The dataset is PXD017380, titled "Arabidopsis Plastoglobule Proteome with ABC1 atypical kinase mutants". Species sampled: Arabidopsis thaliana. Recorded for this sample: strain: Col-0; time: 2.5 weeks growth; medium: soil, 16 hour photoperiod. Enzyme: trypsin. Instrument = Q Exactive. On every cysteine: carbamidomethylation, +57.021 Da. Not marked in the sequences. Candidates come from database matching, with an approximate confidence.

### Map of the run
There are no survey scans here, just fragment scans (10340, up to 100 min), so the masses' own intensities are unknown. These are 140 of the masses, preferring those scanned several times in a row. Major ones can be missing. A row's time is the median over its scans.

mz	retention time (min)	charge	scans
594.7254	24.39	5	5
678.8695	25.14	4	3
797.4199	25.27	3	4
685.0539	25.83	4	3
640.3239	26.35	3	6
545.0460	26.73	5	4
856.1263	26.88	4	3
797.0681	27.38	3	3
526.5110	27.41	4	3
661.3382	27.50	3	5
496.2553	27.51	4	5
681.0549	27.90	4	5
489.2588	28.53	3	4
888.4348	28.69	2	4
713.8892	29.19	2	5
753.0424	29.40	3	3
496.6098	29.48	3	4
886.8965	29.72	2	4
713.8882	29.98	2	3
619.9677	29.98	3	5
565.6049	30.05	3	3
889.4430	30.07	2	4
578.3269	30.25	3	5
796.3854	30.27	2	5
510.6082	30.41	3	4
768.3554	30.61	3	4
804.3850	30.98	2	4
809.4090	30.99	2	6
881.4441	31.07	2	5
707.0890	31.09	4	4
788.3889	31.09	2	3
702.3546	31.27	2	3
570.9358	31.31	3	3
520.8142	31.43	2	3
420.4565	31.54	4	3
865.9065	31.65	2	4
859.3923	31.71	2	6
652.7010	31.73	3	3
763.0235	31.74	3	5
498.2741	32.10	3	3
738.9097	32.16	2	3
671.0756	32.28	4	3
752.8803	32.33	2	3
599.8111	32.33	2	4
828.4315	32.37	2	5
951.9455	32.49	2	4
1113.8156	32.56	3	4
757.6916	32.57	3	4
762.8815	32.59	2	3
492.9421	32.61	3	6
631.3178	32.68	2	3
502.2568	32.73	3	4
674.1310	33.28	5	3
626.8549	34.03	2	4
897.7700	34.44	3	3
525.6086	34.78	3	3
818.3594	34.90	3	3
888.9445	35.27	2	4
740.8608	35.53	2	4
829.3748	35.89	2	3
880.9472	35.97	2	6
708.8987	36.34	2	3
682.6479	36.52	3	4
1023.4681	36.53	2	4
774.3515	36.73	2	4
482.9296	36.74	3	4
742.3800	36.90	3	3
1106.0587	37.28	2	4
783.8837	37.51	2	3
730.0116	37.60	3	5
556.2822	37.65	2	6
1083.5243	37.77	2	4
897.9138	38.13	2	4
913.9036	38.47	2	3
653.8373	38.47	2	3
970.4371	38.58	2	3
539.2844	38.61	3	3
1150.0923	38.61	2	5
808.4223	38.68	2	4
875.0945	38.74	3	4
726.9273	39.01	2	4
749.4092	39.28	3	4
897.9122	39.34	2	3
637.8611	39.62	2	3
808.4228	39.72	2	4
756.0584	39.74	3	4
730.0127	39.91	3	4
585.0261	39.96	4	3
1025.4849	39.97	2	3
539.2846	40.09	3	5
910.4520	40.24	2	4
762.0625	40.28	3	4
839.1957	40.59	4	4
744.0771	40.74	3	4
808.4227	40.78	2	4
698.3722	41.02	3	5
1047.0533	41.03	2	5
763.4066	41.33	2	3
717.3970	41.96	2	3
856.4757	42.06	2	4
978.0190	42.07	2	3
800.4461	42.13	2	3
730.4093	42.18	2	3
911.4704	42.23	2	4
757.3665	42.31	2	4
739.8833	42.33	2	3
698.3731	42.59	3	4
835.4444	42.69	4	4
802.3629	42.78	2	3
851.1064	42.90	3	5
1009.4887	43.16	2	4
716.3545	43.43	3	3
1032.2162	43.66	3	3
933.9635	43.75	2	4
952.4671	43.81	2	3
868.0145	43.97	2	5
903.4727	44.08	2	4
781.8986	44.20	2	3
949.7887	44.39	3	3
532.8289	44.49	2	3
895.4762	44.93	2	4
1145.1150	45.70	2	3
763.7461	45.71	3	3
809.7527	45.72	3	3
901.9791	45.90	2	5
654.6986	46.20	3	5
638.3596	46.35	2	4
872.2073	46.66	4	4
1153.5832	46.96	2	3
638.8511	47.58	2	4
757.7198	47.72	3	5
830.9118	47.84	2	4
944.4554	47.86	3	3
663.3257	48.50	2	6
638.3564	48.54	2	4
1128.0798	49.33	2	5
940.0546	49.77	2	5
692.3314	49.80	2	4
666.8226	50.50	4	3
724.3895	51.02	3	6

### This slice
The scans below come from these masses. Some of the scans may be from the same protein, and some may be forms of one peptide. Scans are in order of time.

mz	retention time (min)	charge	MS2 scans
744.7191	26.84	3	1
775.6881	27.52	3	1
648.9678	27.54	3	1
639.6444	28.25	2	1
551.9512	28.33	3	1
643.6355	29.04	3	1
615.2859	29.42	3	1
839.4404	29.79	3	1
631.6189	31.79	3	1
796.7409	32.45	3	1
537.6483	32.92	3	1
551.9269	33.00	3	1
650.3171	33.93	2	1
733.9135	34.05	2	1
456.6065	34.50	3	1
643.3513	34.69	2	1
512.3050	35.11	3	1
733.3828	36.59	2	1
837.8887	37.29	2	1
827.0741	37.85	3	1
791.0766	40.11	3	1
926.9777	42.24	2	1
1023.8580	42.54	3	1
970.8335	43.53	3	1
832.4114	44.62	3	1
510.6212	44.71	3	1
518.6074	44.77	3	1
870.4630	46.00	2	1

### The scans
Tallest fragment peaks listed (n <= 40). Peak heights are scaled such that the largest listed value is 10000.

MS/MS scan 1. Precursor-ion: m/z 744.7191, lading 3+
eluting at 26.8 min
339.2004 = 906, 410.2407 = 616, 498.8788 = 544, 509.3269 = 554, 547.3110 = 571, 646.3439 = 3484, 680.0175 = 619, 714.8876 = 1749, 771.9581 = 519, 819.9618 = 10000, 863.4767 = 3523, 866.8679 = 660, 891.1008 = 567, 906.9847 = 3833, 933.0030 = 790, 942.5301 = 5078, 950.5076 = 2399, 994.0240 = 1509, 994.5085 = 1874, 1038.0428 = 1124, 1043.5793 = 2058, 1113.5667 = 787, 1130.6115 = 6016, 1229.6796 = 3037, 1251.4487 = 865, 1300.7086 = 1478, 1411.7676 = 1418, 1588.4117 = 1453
Labelled peaks:
646.3439 y6+
942.5301 y9+ +PAK
1043.5793 y10+ +T
1130.6115 y11+ +S
1229.6796 y12+ +V
1300.7086 y13+ +A
714.8876 y14++ +Q
819.9618 y16++ +PI
863.4767 y17++ +S
906.9847 y18++ +S
950.5076 y19++ +S
994.0240 y20++ +S
410.2407 PIQA internal
Best match: ASSSSSSPIQAVSTPAKPETATK, probability 99%

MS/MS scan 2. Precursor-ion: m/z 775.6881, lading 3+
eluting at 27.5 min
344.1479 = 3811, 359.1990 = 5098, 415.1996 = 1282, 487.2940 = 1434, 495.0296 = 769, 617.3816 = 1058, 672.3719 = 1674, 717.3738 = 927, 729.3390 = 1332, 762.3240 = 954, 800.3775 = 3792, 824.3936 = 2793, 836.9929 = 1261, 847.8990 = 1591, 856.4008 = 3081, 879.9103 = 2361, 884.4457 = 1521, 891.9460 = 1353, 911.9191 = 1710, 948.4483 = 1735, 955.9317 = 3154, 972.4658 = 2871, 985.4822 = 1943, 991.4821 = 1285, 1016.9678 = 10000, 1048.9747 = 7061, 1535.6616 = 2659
Labelled peaks:
359.1990 y3+ +PDK
487.2940 y4+ +K
672.3719 y6+ +GQ
948.4483 y8+ +M(+15.99)E
856.4008 y14++
955.9317 y16++ +AQ
1048.9747 y18++ +DA
344.1479 b3+ +VED
824.3936 y14-CH4SO++
911.9191 y15-NH3++
Best match: VEDAAQLM(+31.99)DQMIM(+15.99)EGQKPDK, probability 25%; else VEDAAQLMDQM(+31.99)IM(+15.99)EGQKPDK, probability 10%

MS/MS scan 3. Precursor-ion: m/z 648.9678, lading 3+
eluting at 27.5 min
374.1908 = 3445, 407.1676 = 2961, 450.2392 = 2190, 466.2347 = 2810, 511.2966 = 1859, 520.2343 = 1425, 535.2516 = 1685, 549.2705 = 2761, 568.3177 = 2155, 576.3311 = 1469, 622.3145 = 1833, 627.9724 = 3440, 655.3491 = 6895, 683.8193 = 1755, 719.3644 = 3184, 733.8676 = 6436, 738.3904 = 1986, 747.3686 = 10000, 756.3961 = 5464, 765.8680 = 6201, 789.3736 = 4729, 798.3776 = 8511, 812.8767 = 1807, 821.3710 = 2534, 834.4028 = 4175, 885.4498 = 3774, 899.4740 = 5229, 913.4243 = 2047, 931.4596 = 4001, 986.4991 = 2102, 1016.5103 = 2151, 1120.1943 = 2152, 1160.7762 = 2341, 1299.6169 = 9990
Labelled peaks:
511.2966 y5+
568.3177 y6+ +G
655.3491 y7+ +S
756.3961 y8+ +T
738.3904 y8-H2O+
821.3710 y15-H2O++
Best match: DGIETHLM(+15.99)M(+15.99)ETSGHGAVK, probability 90%

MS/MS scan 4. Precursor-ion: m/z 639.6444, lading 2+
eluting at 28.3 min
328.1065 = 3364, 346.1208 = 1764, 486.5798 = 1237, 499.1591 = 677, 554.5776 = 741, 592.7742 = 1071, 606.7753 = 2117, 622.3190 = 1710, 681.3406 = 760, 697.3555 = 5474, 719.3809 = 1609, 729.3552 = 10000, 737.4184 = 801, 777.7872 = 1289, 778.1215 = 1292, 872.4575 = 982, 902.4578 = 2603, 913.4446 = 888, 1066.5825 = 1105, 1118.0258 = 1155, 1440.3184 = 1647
Labelled peaks: no assignments
Best match: not identified

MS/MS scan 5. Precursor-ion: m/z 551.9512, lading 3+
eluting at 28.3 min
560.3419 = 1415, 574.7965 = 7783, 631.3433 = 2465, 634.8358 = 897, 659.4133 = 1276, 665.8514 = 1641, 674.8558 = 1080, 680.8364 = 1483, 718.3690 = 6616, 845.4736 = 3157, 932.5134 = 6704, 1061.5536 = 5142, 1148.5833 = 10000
Labelled peaks:
560.3419 y5+
659.4133 y6+ +V
845.4736 y8+ +GE
932.5134 y9+ +S
1061.5536 y10+ +E
1148.5833 y11+ +S
574.7965 y11++
631.3433 y12++ +L
674.8558 y13++ +S
718.3690 y14++ +S
665.8514 y13-H2O++
Best match: FASSLSESGEVKVEGK, probability 99%

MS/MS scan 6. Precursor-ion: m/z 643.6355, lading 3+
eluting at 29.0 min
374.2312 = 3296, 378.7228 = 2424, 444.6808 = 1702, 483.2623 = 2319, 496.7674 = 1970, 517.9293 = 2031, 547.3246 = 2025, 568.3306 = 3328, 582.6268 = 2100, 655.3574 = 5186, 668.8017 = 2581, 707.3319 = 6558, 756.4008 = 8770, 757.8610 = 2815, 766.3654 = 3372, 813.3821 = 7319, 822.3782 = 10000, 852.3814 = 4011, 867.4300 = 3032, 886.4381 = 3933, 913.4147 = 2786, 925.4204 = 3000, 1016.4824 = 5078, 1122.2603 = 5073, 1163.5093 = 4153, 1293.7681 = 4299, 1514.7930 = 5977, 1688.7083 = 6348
Compared with scan 3, the neutral mass is about 16.00 Da lighter. Shared peaks include that scan's y6+, y7+ and y8+.
Labelled peaks:
568.3306 y6+
655.3574 y7+ +S
756.4008 y8+ +T
1016.4824 y10+ +ME
1163.5093 y11+ +M(+15.99)
707.3319 y13++ +HL
757.8610 y14++ +T
822.3782 y15++ +E
766.3654 b7+
913.4147 b8+ +M(+15.99)
867.4300 y9-H2O+
813.3821 y15-H2O++
Best match: DGIETHLM(+15.99)METSGHGAVK, probability 90%

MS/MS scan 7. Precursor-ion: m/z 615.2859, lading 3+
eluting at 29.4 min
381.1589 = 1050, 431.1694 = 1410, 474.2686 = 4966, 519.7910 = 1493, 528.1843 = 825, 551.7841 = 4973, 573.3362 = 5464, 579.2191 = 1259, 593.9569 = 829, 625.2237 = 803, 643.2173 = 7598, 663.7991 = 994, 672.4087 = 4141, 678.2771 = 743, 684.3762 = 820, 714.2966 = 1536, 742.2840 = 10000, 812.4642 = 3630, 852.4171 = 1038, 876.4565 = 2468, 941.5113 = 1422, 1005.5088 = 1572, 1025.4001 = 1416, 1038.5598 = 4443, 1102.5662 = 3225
Labelled peaks:
474.2686 y4+
573.3362 y5+ +V
672.4087 y6+ +V
876.4565 y8+ +GM(+15.99)
1005.5088 y9+ +E
1102.5662 y10+ +P
551.7841 y10++
381.1589 b3+ +HEN
528.1843 b4+ +M(+15.99)
643.2173 b5+ +D
742.2840 b6+ +V
1025.4001 b9+ +PEG
714.2966 b13++
812.4642 y8-CH4SO+
941.5113 y9-CH4SO+
1038.5598 y10-CH4SO+
579.2191 b5-CH4SO+
Best match: HENM(+15.99)DVPEGM(+15.99)VVGLER, probability 99%

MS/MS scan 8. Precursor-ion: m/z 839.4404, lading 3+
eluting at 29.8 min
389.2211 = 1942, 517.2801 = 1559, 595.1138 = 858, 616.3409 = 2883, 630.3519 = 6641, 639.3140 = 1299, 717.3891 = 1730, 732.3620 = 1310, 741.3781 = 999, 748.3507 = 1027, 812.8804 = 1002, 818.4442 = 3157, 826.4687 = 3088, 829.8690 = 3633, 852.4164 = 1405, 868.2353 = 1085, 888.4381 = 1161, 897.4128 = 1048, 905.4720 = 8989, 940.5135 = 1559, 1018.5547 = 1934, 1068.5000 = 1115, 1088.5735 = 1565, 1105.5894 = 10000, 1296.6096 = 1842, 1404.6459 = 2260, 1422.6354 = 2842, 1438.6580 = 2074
Labelled peaks:
389.2211 y3+ +NQK
517.2801 y4+ +Q
616.3409 y5+ +V
717.3891 y6+ +T
818.4442 y7+ +T
905.4720 y8+ +S
1018.5547 y9+ +L
1105.5894 y10+ +S
630.3519 b6+
826.4687 b8+ +PV
940.5135 b9+ +N
888.4381 y8-NH3+
1088.5735 y10-NH3+
741.3781 b15-NH3++
Best match: KATSLEPVNNNGSVSLSTTVQNQK, probability 90%

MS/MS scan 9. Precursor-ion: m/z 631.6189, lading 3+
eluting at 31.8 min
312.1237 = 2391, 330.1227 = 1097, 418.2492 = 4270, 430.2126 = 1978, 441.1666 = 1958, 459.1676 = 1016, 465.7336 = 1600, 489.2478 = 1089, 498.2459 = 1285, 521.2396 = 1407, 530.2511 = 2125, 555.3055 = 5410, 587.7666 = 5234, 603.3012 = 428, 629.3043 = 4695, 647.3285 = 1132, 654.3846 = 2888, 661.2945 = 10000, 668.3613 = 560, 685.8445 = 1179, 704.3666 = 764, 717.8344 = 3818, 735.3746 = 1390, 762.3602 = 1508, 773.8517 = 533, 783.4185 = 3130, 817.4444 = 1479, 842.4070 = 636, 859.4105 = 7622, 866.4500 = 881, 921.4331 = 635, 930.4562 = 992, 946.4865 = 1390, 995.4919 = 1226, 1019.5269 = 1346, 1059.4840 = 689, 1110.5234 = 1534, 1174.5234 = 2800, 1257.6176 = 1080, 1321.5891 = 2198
Labelled peaks:
418.2492 y4+
555.3055 y5+ +H
654.3846 y6+ +V
783.4185 y7+ +E
930.4562 y8+ +M(+15.99)
465.7336 y8++
1059.4840 y9+ +E
530.2511 y9++
1174.5234 y10+ +D
587.7666 y10++
1321.5891 y11+ +F
661.2945 y11++
717.8344 y12++ +I
459.1676 b4+
866.4500 y8-CH4SO+
995.4919 y9-CH4SO+
521.2396 y9-H2O++
1110.5234 y10-CH4SO+
629.3043 y11-CH4SO++
685.8445 y12-CH4SO++
773.8517 y13-NH3++
312.1237 b3-H2O+
441.1666 b4-H2O+
Best match: EAEEIFDEM(+15.99)EVHGVSR, probability 90%

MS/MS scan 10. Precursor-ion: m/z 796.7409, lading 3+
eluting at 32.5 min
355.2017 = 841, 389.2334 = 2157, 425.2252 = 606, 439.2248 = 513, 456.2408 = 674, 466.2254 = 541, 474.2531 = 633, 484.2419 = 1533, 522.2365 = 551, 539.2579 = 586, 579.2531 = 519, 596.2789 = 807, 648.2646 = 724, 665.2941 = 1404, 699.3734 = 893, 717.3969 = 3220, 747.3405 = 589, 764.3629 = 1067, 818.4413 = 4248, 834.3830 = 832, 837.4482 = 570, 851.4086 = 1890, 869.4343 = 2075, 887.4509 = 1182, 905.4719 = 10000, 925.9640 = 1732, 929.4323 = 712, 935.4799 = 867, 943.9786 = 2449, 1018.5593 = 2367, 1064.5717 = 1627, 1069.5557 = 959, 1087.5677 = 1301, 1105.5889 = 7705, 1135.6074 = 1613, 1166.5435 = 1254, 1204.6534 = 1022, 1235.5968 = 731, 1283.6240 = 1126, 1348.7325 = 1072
Compared with scan 8, this peptide measures about 128.10 Da lighter. The peaks in common include scan 8's y6+, y7+, y8+, y9+ and y10+.
Labelled peaks:
717.3969 y6+
818.4413 y7+ +T
905.4719 y8+ +S
1018.5593 y9+ +L
1105.5889 y10+ +S
1204.6534 y11+ +V
1348.7325 y13+ +GS
943.9786 y18++
1283.6240 b13+
699.3734 y6-H2O+
887.4509 y8-H2O+
1087.5677 y10-H2O+
935.4799 y18-NH3++
355.2017 b4-H2O+
484.2419 b5-H2O+
1166.5435 b12-H2O+
539.2579 PVNNN internal
596.2789 PVNNNG internal
Best match: ATSLEPVNNNGSVSLSTTVQNQK, probability 90%

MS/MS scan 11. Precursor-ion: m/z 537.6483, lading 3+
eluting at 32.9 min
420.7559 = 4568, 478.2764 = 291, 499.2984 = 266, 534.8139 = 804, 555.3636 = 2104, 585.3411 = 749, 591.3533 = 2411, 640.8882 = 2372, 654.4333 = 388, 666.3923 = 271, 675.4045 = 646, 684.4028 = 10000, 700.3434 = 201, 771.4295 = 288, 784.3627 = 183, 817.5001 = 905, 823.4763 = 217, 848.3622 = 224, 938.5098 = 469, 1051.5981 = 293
Labelled peaks:
585.3411 y5+
420.7559 y7++ +VR
478.2764 y8++ +D
534.8139 y9++ +I
591.3533 y10++ +L
640.8882 y11++ +V
684.4028 y12++ +S
771.4295 b7+
823.4763 y7-NH3+
938.5098 y8-NH3+
1051.5981 y9-NH3+
675.4045 y12-H2O++
Best match: DKSVLIDVRPEALR, probability 99%

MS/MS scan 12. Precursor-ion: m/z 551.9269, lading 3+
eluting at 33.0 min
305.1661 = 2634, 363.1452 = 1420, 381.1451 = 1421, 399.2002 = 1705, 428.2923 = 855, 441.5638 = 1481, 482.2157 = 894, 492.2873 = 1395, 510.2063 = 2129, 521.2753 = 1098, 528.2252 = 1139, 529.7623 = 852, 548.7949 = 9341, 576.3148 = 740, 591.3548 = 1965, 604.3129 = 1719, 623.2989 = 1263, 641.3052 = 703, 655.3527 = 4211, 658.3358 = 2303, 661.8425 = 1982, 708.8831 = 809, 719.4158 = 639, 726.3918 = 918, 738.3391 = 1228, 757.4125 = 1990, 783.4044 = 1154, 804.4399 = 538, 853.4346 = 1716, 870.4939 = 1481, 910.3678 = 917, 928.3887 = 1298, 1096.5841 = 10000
Labelled peaks:
492.2873 y4+
655.3527 y5+ +Y
726.3918 y6+ +A
783.4044 y7+ +G
381.1451 b3+ +ENH
528.2252 b4+ +F
641.3052 b5+ +L
928.3887 b8+ +DDG
428.2923 y4-CH4SO+
591.3548 y5-CH4SO+
719.4158 y7-CH4SO+
363.1452 b3-H2O+
510.2063 b4-H2O+
623.2989 b5-H2O+
738.3391 b6-H2O+
910.3678 b8-H2O+
Best match: ENHFLDDGAYM(+15.99)VVK, probability 99%
Probable co-eluting peptide: AGGFPEPEIVHYNPK (3+, m/z 552.28): y4+ 521.2753, y5+ 658.3358, y7+ 870.4939, y9+ 1096.5841

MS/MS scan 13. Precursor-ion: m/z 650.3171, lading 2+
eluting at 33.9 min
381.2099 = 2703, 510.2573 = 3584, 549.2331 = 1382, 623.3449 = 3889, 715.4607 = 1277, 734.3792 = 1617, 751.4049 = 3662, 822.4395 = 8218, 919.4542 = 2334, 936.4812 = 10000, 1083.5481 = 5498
Labelled peaks:
381.2099 y3+ +AYK
510.2573 y4+ +E
623.3449 y5+ +I
751.4049 y6+ +Q
822.4395 y7+ +A
936.4812 y8+ +N
1083.5481 y9+ +F
549.2331 b5+
734.3792 y6-NH3+
919.4542 y8-NH3+
Best match: DTFNAQIEAYK, probability 99%

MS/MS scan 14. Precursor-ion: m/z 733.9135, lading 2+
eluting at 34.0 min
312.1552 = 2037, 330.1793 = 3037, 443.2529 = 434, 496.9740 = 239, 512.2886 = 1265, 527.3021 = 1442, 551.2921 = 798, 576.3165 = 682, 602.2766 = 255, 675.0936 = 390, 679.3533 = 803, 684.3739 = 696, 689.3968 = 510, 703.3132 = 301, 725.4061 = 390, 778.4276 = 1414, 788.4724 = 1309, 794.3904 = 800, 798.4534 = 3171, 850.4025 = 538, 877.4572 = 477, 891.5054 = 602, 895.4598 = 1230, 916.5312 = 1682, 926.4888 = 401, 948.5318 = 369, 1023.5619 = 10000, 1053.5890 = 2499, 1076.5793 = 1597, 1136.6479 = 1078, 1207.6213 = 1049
Labelled peaks:
576.3165 y5+
689.3968 y6+ +I
788.4724 y7+ +V
916.5312 y8+ +Q
1053.5890 y9+ +H
527.3021 y9++
684.3739 y12++ +SNI
551.2921 b5+
679.3533 b6+ +Q
778.4276 b7+ +V
891.5054 b8+ +I
948.5318 b9+ +G
1076.5793 b10+ +Q
1207.6213 b11+ +M
725.4061 precursor-NH3++
Best match: VSNIHQVIGQMIK, probability 99%

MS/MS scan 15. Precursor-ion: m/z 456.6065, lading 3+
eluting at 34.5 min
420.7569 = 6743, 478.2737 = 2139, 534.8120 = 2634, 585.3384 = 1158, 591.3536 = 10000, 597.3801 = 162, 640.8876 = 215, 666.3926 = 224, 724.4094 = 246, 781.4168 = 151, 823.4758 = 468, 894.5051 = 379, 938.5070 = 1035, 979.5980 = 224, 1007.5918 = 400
Against scan 11, this peptide measures about 243.13 Da lighter. Shared peaks include that scan's y5+, y7++, y8++, y9++, y10++ and y11++.
Labelled peaks:
585.3384 y5+
420.7569 y7++ +VR
478.2737 y8++ +D
534.8120 y9++ +I
591.3536 y10++ +L
640.8876 y11++ +V
724.4094 y6-NH3+
823.4758 y7-NH3+
938.5070 y8-NH3+
Best match: SVLIDVRPEALR, probability 99%

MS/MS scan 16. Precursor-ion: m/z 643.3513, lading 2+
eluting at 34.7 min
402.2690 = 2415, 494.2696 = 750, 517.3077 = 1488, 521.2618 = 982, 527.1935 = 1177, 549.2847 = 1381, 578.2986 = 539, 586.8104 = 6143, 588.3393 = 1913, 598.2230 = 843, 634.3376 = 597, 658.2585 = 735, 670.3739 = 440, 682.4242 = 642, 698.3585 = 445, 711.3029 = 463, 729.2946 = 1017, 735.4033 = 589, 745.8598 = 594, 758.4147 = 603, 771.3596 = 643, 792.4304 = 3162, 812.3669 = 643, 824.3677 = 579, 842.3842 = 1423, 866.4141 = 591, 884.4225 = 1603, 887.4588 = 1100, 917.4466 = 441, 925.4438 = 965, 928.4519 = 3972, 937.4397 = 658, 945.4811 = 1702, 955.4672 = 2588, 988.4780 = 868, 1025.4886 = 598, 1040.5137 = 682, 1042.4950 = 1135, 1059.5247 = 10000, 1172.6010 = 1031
Labelled peaks:
402.2690 y4+
517.3077 y5+ +D
588.3393 y6+ +A
735.4033 y7+ +F
792.4304 y8+ +G
945.4811 y9+ +H(+15.99)
1059.5247 y10+ +N
1172.6010 y11+ +L
586.8104 y11++
494.2696 b4+
698.3585 b6+ +GF
884.4225 b8+ +AD
955.4672 b9+ +A
928.4519 y9-NH3+
1042.4950 y10-NH3+
521.2618 y10-H2O++
578.2986 y11-NH3++
866.4141 b8-H2O+
937.4397 b9-H2O+
634.3376 precursor-H2O++
Best match: LLNH(+15.99)GFADAIAK, probability 90%

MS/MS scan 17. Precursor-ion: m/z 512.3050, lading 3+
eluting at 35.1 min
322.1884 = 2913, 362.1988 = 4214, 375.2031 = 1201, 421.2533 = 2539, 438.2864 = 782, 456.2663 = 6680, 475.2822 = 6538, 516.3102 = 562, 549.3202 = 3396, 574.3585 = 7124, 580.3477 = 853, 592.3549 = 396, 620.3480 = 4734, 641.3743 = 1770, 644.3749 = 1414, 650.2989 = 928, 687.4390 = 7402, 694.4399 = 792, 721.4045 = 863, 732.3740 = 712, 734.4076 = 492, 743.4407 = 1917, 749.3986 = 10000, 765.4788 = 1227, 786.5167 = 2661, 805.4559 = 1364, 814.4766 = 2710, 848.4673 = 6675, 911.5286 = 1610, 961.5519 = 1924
Labelled peaks:
362.1988 y4+
475.2822 y5+ +L
574.3585 y6+ +V
687.4390 y7+ +L
786.5167 y8+ +V
322.1884 b3+ +IHA
421.2533 b4+ +V
549.3202 b5+ +Q
620.3480 b6+ +A
749.3986 b7+ +E
375.2031 b7++
848.4673 b8+ +V
961.5519 b9+ +L
732.3740 b7-NH3+
592.3549 a6+
721.4045 a7+
Best match: IHAVQAEVLVLASGK, probability 99%

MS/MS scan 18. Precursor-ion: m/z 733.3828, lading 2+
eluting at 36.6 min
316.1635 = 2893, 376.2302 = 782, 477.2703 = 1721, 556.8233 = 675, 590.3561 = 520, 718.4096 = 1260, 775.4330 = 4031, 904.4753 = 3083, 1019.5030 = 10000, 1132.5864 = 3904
Labelled peaks:
477.2703 y5+
590.3561 y6+ +I
718.4096 y8+ +GA
775.4330 y9+ +G
904.4753 y10+ +E
1019.5030 y11+ +D
1132.5864 y12+ +L
316.1635 b3-H2O+
Best match: VSFLDEGGAITAASK, probability 99%

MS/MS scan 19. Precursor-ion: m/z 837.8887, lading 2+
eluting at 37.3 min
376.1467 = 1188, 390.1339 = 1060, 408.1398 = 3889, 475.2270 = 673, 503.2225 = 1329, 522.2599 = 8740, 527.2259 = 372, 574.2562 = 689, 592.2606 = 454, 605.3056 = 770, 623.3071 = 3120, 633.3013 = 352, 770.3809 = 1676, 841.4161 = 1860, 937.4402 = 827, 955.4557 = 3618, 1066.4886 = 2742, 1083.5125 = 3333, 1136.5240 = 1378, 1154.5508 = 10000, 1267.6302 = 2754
Labelled peaks:
522.2599 y4+
623.3071 y5+ +T
770.3809 y6+ +F
841.4161 y7+ +A
955.4557 y8+ +N
1083.5125 y9+ +Q
1154.5508 y10+ +A
1267.6302 y11+ +L
408.1398 b3+ +EDY
592.2606 b5+ +LA
937.4402 y8-H2O+
1066.4886 y9-NH3+
1136.5240 y10-H2O+
390.1339 b3-H2O+
503.2225 b4-H2O+
574.2562 b5-H2O+
Best match: EDYLAQNAFTPYDK, probability 99%

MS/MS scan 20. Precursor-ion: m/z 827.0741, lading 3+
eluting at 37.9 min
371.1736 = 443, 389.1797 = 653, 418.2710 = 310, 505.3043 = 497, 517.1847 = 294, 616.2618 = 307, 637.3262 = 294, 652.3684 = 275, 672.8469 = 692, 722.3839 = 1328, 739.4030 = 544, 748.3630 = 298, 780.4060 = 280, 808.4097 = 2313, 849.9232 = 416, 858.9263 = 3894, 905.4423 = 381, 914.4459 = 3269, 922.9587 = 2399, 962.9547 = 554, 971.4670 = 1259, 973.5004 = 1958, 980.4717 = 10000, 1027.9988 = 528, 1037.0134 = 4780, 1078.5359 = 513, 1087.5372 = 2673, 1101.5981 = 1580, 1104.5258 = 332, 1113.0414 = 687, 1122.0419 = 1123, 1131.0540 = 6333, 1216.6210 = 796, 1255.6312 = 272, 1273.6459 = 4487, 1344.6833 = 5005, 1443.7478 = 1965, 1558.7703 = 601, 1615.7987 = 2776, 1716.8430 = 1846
Labelled peaks:
418.2710 y4+
505.3043 y5+ +S
652.3684 y6+ +F
739.4030 y7+ +S
973.5004 y9+ +FS
1101.5981 y10+ +K
1216.6210 y11+ +D
1273.6459 y12+ +G
637.3262 y12++
1344.6833 y13+ +A
672.8469 y13++
1443.7478 y14+ +V
722.3839 y14++
1558.7703 y15+ +D
1615.7987 y16+ +G
808.4097 y16++
1716.8430 y17+ +T
858.9263 y17++
922.9587 y18++ +Q
980.4717 y19++ +D
1037.0134 y20++ +L
1087.5372 y21++ +T
1131.0540 y22++ +S
1255.6312 y12-H2O+
849.9232 y17-H2O++
914.4459 y18-NH3++
971.4670 y19-H2O++
1027.9988 y20-H2O++
1078.5359 y21-H2O++
1122.0419 y22-H2O++
389.1797 b4-H2O+
Best match: AFSTLDQTGDVAGDKFSSFSTGLK, probability 99%

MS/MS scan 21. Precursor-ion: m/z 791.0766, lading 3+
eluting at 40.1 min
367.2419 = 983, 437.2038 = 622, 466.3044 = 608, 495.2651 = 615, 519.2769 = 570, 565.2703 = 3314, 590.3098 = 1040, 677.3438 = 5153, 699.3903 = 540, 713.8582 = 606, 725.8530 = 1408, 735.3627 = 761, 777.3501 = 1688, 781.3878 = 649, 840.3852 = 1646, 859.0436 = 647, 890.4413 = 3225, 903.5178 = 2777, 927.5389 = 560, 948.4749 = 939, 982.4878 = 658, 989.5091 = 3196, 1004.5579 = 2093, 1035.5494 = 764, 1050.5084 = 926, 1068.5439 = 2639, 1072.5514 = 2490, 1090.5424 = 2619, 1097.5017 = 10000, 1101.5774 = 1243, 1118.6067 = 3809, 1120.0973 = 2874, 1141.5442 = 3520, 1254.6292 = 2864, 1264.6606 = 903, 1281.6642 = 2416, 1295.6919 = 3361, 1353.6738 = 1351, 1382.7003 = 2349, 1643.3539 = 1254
Labelled peaks:
519.2769 y4+
590.3098 y5+ +A
677.3438 y6+ +S
903.5178 y8+ +LL
1004.5579 y9+ +T
1118.6067 y10+ +N
1281.6642 y11+ +Y
1382.7003 y12+ +T
565.2703 b5+
777.3501 b7+ +PD
890.4413 b8+ +I
989.5091 b9+ +V
495.2651 b9++
1090.5424 b10+ +T
1101.5774 y10-NH3+
1264.6606 y11-NH3+
437.2038 b8-NH3++
1072.5514 b10-H2O+
725.8530 b13-H2O++
Best match: HEGIQPDIVTYNTLLSACAIR, probability 99%

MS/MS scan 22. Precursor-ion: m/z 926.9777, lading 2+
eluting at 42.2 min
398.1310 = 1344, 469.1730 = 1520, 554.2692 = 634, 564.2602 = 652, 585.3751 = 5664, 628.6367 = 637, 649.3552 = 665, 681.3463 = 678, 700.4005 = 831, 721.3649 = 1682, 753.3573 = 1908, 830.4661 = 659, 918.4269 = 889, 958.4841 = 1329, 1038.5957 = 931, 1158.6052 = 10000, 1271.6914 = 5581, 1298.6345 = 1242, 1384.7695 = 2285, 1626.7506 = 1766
Labelled peaks:
585.3751 y5+
700.4005 y6+ +D
958.4841 y8+ +EE
1158.6052 y10+ +SL
1271.6914 y11+ +I
1384.7695 y12+ +L
398.1310 b3+ +SM(+15.99)Y
469.1730 b4+ +A
Best match: SM(+15.99)YALISLEEDPSLLR, probability 90%

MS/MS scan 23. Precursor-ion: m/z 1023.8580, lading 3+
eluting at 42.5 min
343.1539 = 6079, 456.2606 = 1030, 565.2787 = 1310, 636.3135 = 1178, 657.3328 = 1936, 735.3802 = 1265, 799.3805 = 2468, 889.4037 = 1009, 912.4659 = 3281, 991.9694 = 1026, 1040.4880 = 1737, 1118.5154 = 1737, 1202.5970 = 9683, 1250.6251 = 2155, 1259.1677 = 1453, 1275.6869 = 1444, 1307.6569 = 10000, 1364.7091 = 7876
Labelled peaks:
565.2787 y5+
636.3135 y6+ +A
799.3805 y7+ +Y
912.4659 y8+ +L
1364.7091 y12+
1202.5970 y22++
1307.6569 y24++ +PL
735.3802 y7-CH4SO+
1250.6251 y11-NH3+
Best match: NEVLPLPGVGKEDLEDPQNLLYAGVM(+15.99)SR, probability 90%

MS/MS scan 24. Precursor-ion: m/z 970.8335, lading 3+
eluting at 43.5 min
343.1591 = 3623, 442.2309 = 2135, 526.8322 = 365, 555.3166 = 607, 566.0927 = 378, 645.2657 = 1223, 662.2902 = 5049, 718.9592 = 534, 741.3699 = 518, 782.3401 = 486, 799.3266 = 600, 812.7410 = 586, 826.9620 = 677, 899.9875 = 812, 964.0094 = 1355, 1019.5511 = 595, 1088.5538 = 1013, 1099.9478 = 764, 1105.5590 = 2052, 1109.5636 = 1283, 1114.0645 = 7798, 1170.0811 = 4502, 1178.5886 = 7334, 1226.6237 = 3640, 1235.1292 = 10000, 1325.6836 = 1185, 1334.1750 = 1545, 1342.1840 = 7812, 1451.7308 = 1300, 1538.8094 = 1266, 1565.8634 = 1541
Labelled peaks: no assignments
Best match: unidentified

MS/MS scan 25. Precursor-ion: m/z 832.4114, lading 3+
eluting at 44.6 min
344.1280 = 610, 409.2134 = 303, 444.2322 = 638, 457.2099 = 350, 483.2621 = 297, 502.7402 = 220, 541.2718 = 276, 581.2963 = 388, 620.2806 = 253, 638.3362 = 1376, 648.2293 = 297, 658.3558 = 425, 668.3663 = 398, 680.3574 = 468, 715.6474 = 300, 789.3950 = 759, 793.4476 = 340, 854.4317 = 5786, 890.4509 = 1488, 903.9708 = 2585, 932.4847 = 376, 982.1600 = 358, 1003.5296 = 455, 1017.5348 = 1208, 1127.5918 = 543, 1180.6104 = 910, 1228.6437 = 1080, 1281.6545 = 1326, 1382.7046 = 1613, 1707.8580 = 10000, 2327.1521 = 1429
Labelled peaks:
581.2963 y5+
680.3574 y6+ +V
793.4476 y7+ +L
1017.5348 y9+ +SH
1180.6104 y10+ +Y
1281.6545 y11+ +T
1382.7046 y12+ +T
1707.8580 y15+ +PDL
854.4317 y15++
903.9708 y16++ +V
Best match: TMNDGGIVPDLTTYSHLVETFGK, probability 90%

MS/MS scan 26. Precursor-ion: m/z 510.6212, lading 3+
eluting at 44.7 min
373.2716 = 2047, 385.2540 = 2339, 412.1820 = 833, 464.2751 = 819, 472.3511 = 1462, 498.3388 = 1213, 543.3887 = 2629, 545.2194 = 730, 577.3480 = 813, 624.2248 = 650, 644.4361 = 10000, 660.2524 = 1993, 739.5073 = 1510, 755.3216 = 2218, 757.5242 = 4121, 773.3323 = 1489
Labelled peaks:
472.3511 y4+
543.3887 y5+ +A
644.4361 y6+ +T
757.5242 y7+ +L
545.2194 b6+
660.2524 b7+ +D
773.3323 b8+ +I
739.5073 y7-H2O+
412.1820 b5-H2O+
755.3216 b8-H2O+
Best match: GGSEVDDILTAVIIK, probability 90%

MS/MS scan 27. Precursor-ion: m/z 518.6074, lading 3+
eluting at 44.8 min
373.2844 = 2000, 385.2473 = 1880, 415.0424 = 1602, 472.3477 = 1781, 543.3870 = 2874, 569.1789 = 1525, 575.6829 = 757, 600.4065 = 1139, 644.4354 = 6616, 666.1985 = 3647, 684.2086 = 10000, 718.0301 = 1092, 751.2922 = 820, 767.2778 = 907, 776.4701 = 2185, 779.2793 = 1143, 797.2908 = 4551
Against scan 26, the neutral mass is about 23.96 Da heavier. Shared peaks include that scan's y4+, y5+ and y6+. Moved by the same mass: scan 26's b6+ to 569.1789, b7+ to 684.2086, b8+ to 797.2908.
Labelled peaks:
373.2844 y3+ +IIK
472.3477 y4+ +V
543.3870 y5+ +A
644.4354 y6+ +T
569.1789 b6+
684.2086 b7+ +D
797.2908 b8+ +I
666.1985 b7-H2O+
779.2793 b8-H2O+
385.2473 LTAV internal
Best match: GGSEVDDILTAVIIK with an aluminium ion in place of three protons (+23.958 Da) (unlocalised), probability 90%

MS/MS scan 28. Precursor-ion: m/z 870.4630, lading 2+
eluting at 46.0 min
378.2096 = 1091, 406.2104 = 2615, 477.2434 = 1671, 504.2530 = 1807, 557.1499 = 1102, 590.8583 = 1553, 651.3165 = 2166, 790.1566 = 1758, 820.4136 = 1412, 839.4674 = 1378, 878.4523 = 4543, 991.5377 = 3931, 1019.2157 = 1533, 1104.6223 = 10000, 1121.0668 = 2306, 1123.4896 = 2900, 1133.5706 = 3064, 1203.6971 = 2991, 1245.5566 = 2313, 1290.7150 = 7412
Labelled peaks:
504.2530 y5+
651.3165 y6+ +F
878.4523 y8+ +NL
991.5377 y9+ +L
1104.6223 y10+ +L
1203.6971 y11+ +V
1290.7150 y12+ +S
Best match: ANTYSVLLNLFGQSGR, probability 90%

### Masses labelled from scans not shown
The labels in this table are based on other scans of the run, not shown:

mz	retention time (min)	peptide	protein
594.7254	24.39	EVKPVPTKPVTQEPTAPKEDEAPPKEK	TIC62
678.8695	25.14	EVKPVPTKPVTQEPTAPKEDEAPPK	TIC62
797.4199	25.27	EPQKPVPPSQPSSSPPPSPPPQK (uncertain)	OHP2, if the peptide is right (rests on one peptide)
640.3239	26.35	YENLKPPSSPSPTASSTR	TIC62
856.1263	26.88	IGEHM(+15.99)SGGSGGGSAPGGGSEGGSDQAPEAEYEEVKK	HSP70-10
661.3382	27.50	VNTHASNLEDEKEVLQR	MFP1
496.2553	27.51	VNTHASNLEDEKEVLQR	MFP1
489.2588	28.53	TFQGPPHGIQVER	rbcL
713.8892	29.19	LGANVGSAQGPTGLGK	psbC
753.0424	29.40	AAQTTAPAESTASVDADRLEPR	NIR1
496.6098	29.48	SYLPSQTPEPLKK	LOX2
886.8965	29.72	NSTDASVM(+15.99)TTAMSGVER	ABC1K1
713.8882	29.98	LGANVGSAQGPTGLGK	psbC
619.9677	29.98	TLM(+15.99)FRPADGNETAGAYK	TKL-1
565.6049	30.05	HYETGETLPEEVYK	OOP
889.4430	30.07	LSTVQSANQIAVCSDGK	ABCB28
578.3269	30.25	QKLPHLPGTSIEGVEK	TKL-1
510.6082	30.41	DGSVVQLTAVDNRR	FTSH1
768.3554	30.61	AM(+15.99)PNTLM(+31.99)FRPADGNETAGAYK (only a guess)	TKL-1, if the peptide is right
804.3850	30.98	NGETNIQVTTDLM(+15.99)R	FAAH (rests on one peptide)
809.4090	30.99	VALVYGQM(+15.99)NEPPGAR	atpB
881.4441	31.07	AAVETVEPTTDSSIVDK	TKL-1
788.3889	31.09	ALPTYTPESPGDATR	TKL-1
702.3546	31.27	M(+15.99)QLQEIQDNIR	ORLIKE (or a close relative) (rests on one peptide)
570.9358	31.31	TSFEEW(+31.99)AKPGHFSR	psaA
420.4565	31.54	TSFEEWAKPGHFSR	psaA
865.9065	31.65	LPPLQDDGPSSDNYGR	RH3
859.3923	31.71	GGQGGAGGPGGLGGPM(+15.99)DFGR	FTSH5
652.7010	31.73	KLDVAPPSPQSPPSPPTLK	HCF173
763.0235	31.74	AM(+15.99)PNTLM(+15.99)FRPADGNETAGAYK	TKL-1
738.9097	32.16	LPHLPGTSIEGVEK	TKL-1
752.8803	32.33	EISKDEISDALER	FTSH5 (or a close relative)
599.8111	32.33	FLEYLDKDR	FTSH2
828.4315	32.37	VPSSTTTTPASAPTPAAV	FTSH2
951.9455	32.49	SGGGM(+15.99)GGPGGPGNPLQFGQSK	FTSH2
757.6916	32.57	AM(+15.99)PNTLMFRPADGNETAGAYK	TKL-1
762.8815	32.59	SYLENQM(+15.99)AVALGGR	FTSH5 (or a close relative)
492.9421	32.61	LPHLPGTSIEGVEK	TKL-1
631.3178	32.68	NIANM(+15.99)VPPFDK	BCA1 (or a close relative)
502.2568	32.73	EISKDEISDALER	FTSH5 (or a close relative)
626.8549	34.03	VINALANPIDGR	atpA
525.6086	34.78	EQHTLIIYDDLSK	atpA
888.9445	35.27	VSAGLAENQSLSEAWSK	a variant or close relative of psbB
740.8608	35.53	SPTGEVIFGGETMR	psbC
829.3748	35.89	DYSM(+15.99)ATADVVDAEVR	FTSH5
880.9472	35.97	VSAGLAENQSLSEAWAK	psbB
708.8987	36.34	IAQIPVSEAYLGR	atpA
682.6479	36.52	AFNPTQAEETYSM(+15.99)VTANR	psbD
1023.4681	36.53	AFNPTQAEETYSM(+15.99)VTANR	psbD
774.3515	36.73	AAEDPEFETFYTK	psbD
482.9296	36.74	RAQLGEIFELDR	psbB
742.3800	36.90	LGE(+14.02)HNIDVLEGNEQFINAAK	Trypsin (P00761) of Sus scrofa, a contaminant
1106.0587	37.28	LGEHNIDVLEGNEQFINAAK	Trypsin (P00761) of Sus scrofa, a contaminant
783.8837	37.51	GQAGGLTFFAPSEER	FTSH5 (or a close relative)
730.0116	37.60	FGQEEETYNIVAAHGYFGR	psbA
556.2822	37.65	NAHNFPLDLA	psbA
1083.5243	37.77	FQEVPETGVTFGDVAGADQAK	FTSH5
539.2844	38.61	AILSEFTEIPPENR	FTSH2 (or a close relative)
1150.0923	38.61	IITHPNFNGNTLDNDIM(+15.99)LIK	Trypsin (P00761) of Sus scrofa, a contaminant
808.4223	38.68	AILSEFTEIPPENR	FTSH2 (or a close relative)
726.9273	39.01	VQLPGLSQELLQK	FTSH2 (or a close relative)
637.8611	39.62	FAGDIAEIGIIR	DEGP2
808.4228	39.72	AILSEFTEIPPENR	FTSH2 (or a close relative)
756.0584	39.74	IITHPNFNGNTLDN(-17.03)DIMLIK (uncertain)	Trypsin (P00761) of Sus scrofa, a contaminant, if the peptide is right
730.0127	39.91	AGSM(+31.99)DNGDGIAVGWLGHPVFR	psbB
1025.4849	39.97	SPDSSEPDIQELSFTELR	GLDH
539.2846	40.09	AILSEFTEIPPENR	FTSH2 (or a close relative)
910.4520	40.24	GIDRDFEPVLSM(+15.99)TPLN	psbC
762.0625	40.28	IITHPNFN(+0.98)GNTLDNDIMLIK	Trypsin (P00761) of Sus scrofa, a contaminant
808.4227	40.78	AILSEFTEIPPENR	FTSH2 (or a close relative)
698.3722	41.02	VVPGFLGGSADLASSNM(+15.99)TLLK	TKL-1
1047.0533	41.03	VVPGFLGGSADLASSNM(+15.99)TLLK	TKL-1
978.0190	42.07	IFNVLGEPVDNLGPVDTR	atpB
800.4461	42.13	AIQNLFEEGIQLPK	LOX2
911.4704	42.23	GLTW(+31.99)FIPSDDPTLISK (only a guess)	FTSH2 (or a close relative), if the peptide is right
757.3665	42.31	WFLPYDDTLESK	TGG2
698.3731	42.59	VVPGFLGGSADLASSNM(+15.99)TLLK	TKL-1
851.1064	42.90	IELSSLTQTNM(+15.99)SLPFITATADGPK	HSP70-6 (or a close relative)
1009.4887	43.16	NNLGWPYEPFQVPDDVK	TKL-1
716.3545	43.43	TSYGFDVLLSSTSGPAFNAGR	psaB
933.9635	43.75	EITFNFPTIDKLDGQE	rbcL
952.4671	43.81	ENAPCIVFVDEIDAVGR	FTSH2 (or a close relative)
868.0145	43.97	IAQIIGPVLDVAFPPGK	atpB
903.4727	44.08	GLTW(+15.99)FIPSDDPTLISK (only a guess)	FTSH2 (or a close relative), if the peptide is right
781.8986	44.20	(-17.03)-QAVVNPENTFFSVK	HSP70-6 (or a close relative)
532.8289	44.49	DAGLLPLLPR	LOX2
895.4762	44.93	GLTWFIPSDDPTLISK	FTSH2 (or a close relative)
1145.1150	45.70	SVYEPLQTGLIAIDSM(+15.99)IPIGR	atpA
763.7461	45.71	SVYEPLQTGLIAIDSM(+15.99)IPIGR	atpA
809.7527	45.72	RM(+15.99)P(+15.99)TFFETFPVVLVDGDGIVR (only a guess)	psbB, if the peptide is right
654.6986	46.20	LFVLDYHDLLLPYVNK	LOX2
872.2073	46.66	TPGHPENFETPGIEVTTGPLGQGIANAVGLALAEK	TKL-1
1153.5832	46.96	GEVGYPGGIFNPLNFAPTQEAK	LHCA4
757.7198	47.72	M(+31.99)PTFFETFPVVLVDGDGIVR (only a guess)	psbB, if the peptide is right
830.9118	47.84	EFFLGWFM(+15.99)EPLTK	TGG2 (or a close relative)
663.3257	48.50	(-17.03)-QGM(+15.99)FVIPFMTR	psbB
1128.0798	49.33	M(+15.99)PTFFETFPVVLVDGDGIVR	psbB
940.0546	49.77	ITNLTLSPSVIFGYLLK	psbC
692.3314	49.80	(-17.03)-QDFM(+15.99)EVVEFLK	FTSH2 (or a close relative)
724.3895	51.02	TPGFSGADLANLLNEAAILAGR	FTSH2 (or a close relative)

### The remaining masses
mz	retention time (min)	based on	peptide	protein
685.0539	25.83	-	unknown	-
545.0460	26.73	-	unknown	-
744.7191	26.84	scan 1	ASSSSSSPIQAVSTPAKPETATK	SIR
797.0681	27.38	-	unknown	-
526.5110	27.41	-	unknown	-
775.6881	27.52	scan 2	VEDAAQLM(+31.99)DQMIM(+15.99)EGQKPDK (only a guess)	MEE40, if the peptide is right
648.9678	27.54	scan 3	DGIETHLM(+15.99)M(+15.99)ETSGHGAVK	phosphoglucomutase (alpha-D-glucose-1,6-bisphosphate-dependent) (A0A7G2E3S3)
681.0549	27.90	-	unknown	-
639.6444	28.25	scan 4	unknown	-
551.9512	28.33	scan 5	FASSLSESGEVKVEGK	PGDH1
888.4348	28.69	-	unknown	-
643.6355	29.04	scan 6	DGIETHLM(+15.99)METSGHGAVK	phosphoglucomutase (alpha-D-glucose-1,6-bisphosphate-dependent) (A0A7G2E3S3)
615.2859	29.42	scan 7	HENM(+15.99)DVPEGM(+15.99)VVGLER	KOC1
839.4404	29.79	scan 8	KATSLEPVNNNGSVSLSTTVQNQK	PES1
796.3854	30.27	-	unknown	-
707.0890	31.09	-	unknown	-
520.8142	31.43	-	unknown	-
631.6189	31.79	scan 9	EAEEIFDEM(+15.99)EVHGVSR	MEE40
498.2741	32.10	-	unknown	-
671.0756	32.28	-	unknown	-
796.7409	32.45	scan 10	ATSLEPVNNNGSVSLSTTVQNQK	PES1
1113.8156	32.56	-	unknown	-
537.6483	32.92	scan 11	DKSVLIDVRPEALR	hypothetical protein (A0A7G2ESL0)
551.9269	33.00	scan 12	ENHFLDDGAYM(+15.99)VVK	phosphoglucomutase (alpha-D-glucose-1,6-bisphosphate-dependent) (A0A7G2E3S3)
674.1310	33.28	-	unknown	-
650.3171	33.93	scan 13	DTFNAQIEAYK	PTAC2
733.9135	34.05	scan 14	VSNIHQVIGQMIK	PTAC2
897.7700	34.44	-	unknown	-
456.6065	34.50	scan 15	SVLIDVRPEALR	hypothetical protein (A0A7G2ESL0)
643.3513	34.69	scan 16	LLNH(+15.99)GFADAIAK	TPT
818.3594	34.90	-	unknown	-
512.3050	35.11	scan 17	IHAVQAEVLVLASGK	PES1
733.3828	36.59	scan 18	VSFLDEGGAITAASK	ERDJ2A
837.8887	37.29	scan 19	EDYLAQNAFTPYDK	VHA-A
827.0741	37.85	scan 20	AFSTLDQTGDVAGDKFSSFSTGLK	hypothetical protein (A0A7G2ESL0)
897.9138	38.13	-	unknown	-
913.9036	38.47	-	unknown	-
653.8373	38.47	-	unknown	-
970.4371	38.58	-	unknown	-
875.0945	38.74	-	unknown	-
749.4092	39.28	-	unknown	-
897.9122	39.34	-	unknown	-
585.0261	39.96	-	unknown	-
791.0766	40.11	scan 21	HEGIQPDIVTYNTLLSACAIR	PTAC2
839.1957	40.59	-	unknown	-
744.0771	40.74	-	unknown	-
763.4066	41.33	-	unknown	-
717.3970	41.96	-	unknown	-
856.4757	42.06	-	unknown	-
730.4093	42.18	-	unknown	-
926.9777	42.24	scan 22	SM(+15.99)YALISLEEDPSLLR	ACX3 (or a close relative)
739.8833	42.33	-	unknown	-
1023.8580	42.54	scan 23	NEVLPLPGVGKEDLEDPQNLLYAGVM(+15.99)SR	PES
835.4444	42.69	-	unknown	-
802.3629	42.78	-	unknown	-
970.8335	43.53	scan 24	unknown	-
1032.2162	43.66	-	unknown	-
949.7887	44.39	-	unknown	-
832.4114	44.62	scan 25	TMNDGGIVPDLTTYSHLVETFGK	PTAC2
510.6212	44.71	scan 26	GGSEVDDILTAVIIK	hypothetical protein (A0A7G2ESL0)
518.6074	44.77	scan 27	GGSEVDDILTAVIIK + an aluminium ion in place of three protons (+23.958 Da) (site open)	hypothetical protein (A0A7G2ESL0)
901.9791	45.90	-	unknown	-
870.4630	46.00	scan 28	ANTYSVLLNLFGQSGR	PTAC2
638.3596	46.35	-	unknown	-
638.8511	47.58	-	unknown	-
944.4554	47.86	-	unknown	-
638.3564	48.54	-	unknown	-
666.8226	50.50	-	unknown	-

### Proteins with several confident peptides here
- Scans 3, 6 and 12: 2 peptides of phosphoglucomutase (alpha-D-glucose-1,6-bisphosphate-dependent) (AT9943_LOCUS5174, A0A7G2E3S3). These scans cover residues 582-613 of its 783 residues.
- Scans 8, 10 and 17: 3 peptides of Phytyl ester synthase 1, chloroplastic (PES1, Q9ZVN2). These scans cover residues 36-59 and 322-336 of its 704 residues.
- Scans 11, 15, 20, 26 and 27: 4 peptides of hypothetical protein (AT9943_LOCUS14067, A0A7G2ESL0). These scans cover residues 222-245, 378-391 and 425-439 of its 717 residues.
- Scans 13, 14, 21, 25 and 28: 5 peptides of Pentatricopeptide repeat-containing protein At1g74850, chloroplastic (PTAC2, Q9S7Q2). These scans cover residues 240-260, 272-294, 352-367, 528-538 and 628-640 of its 862 residues.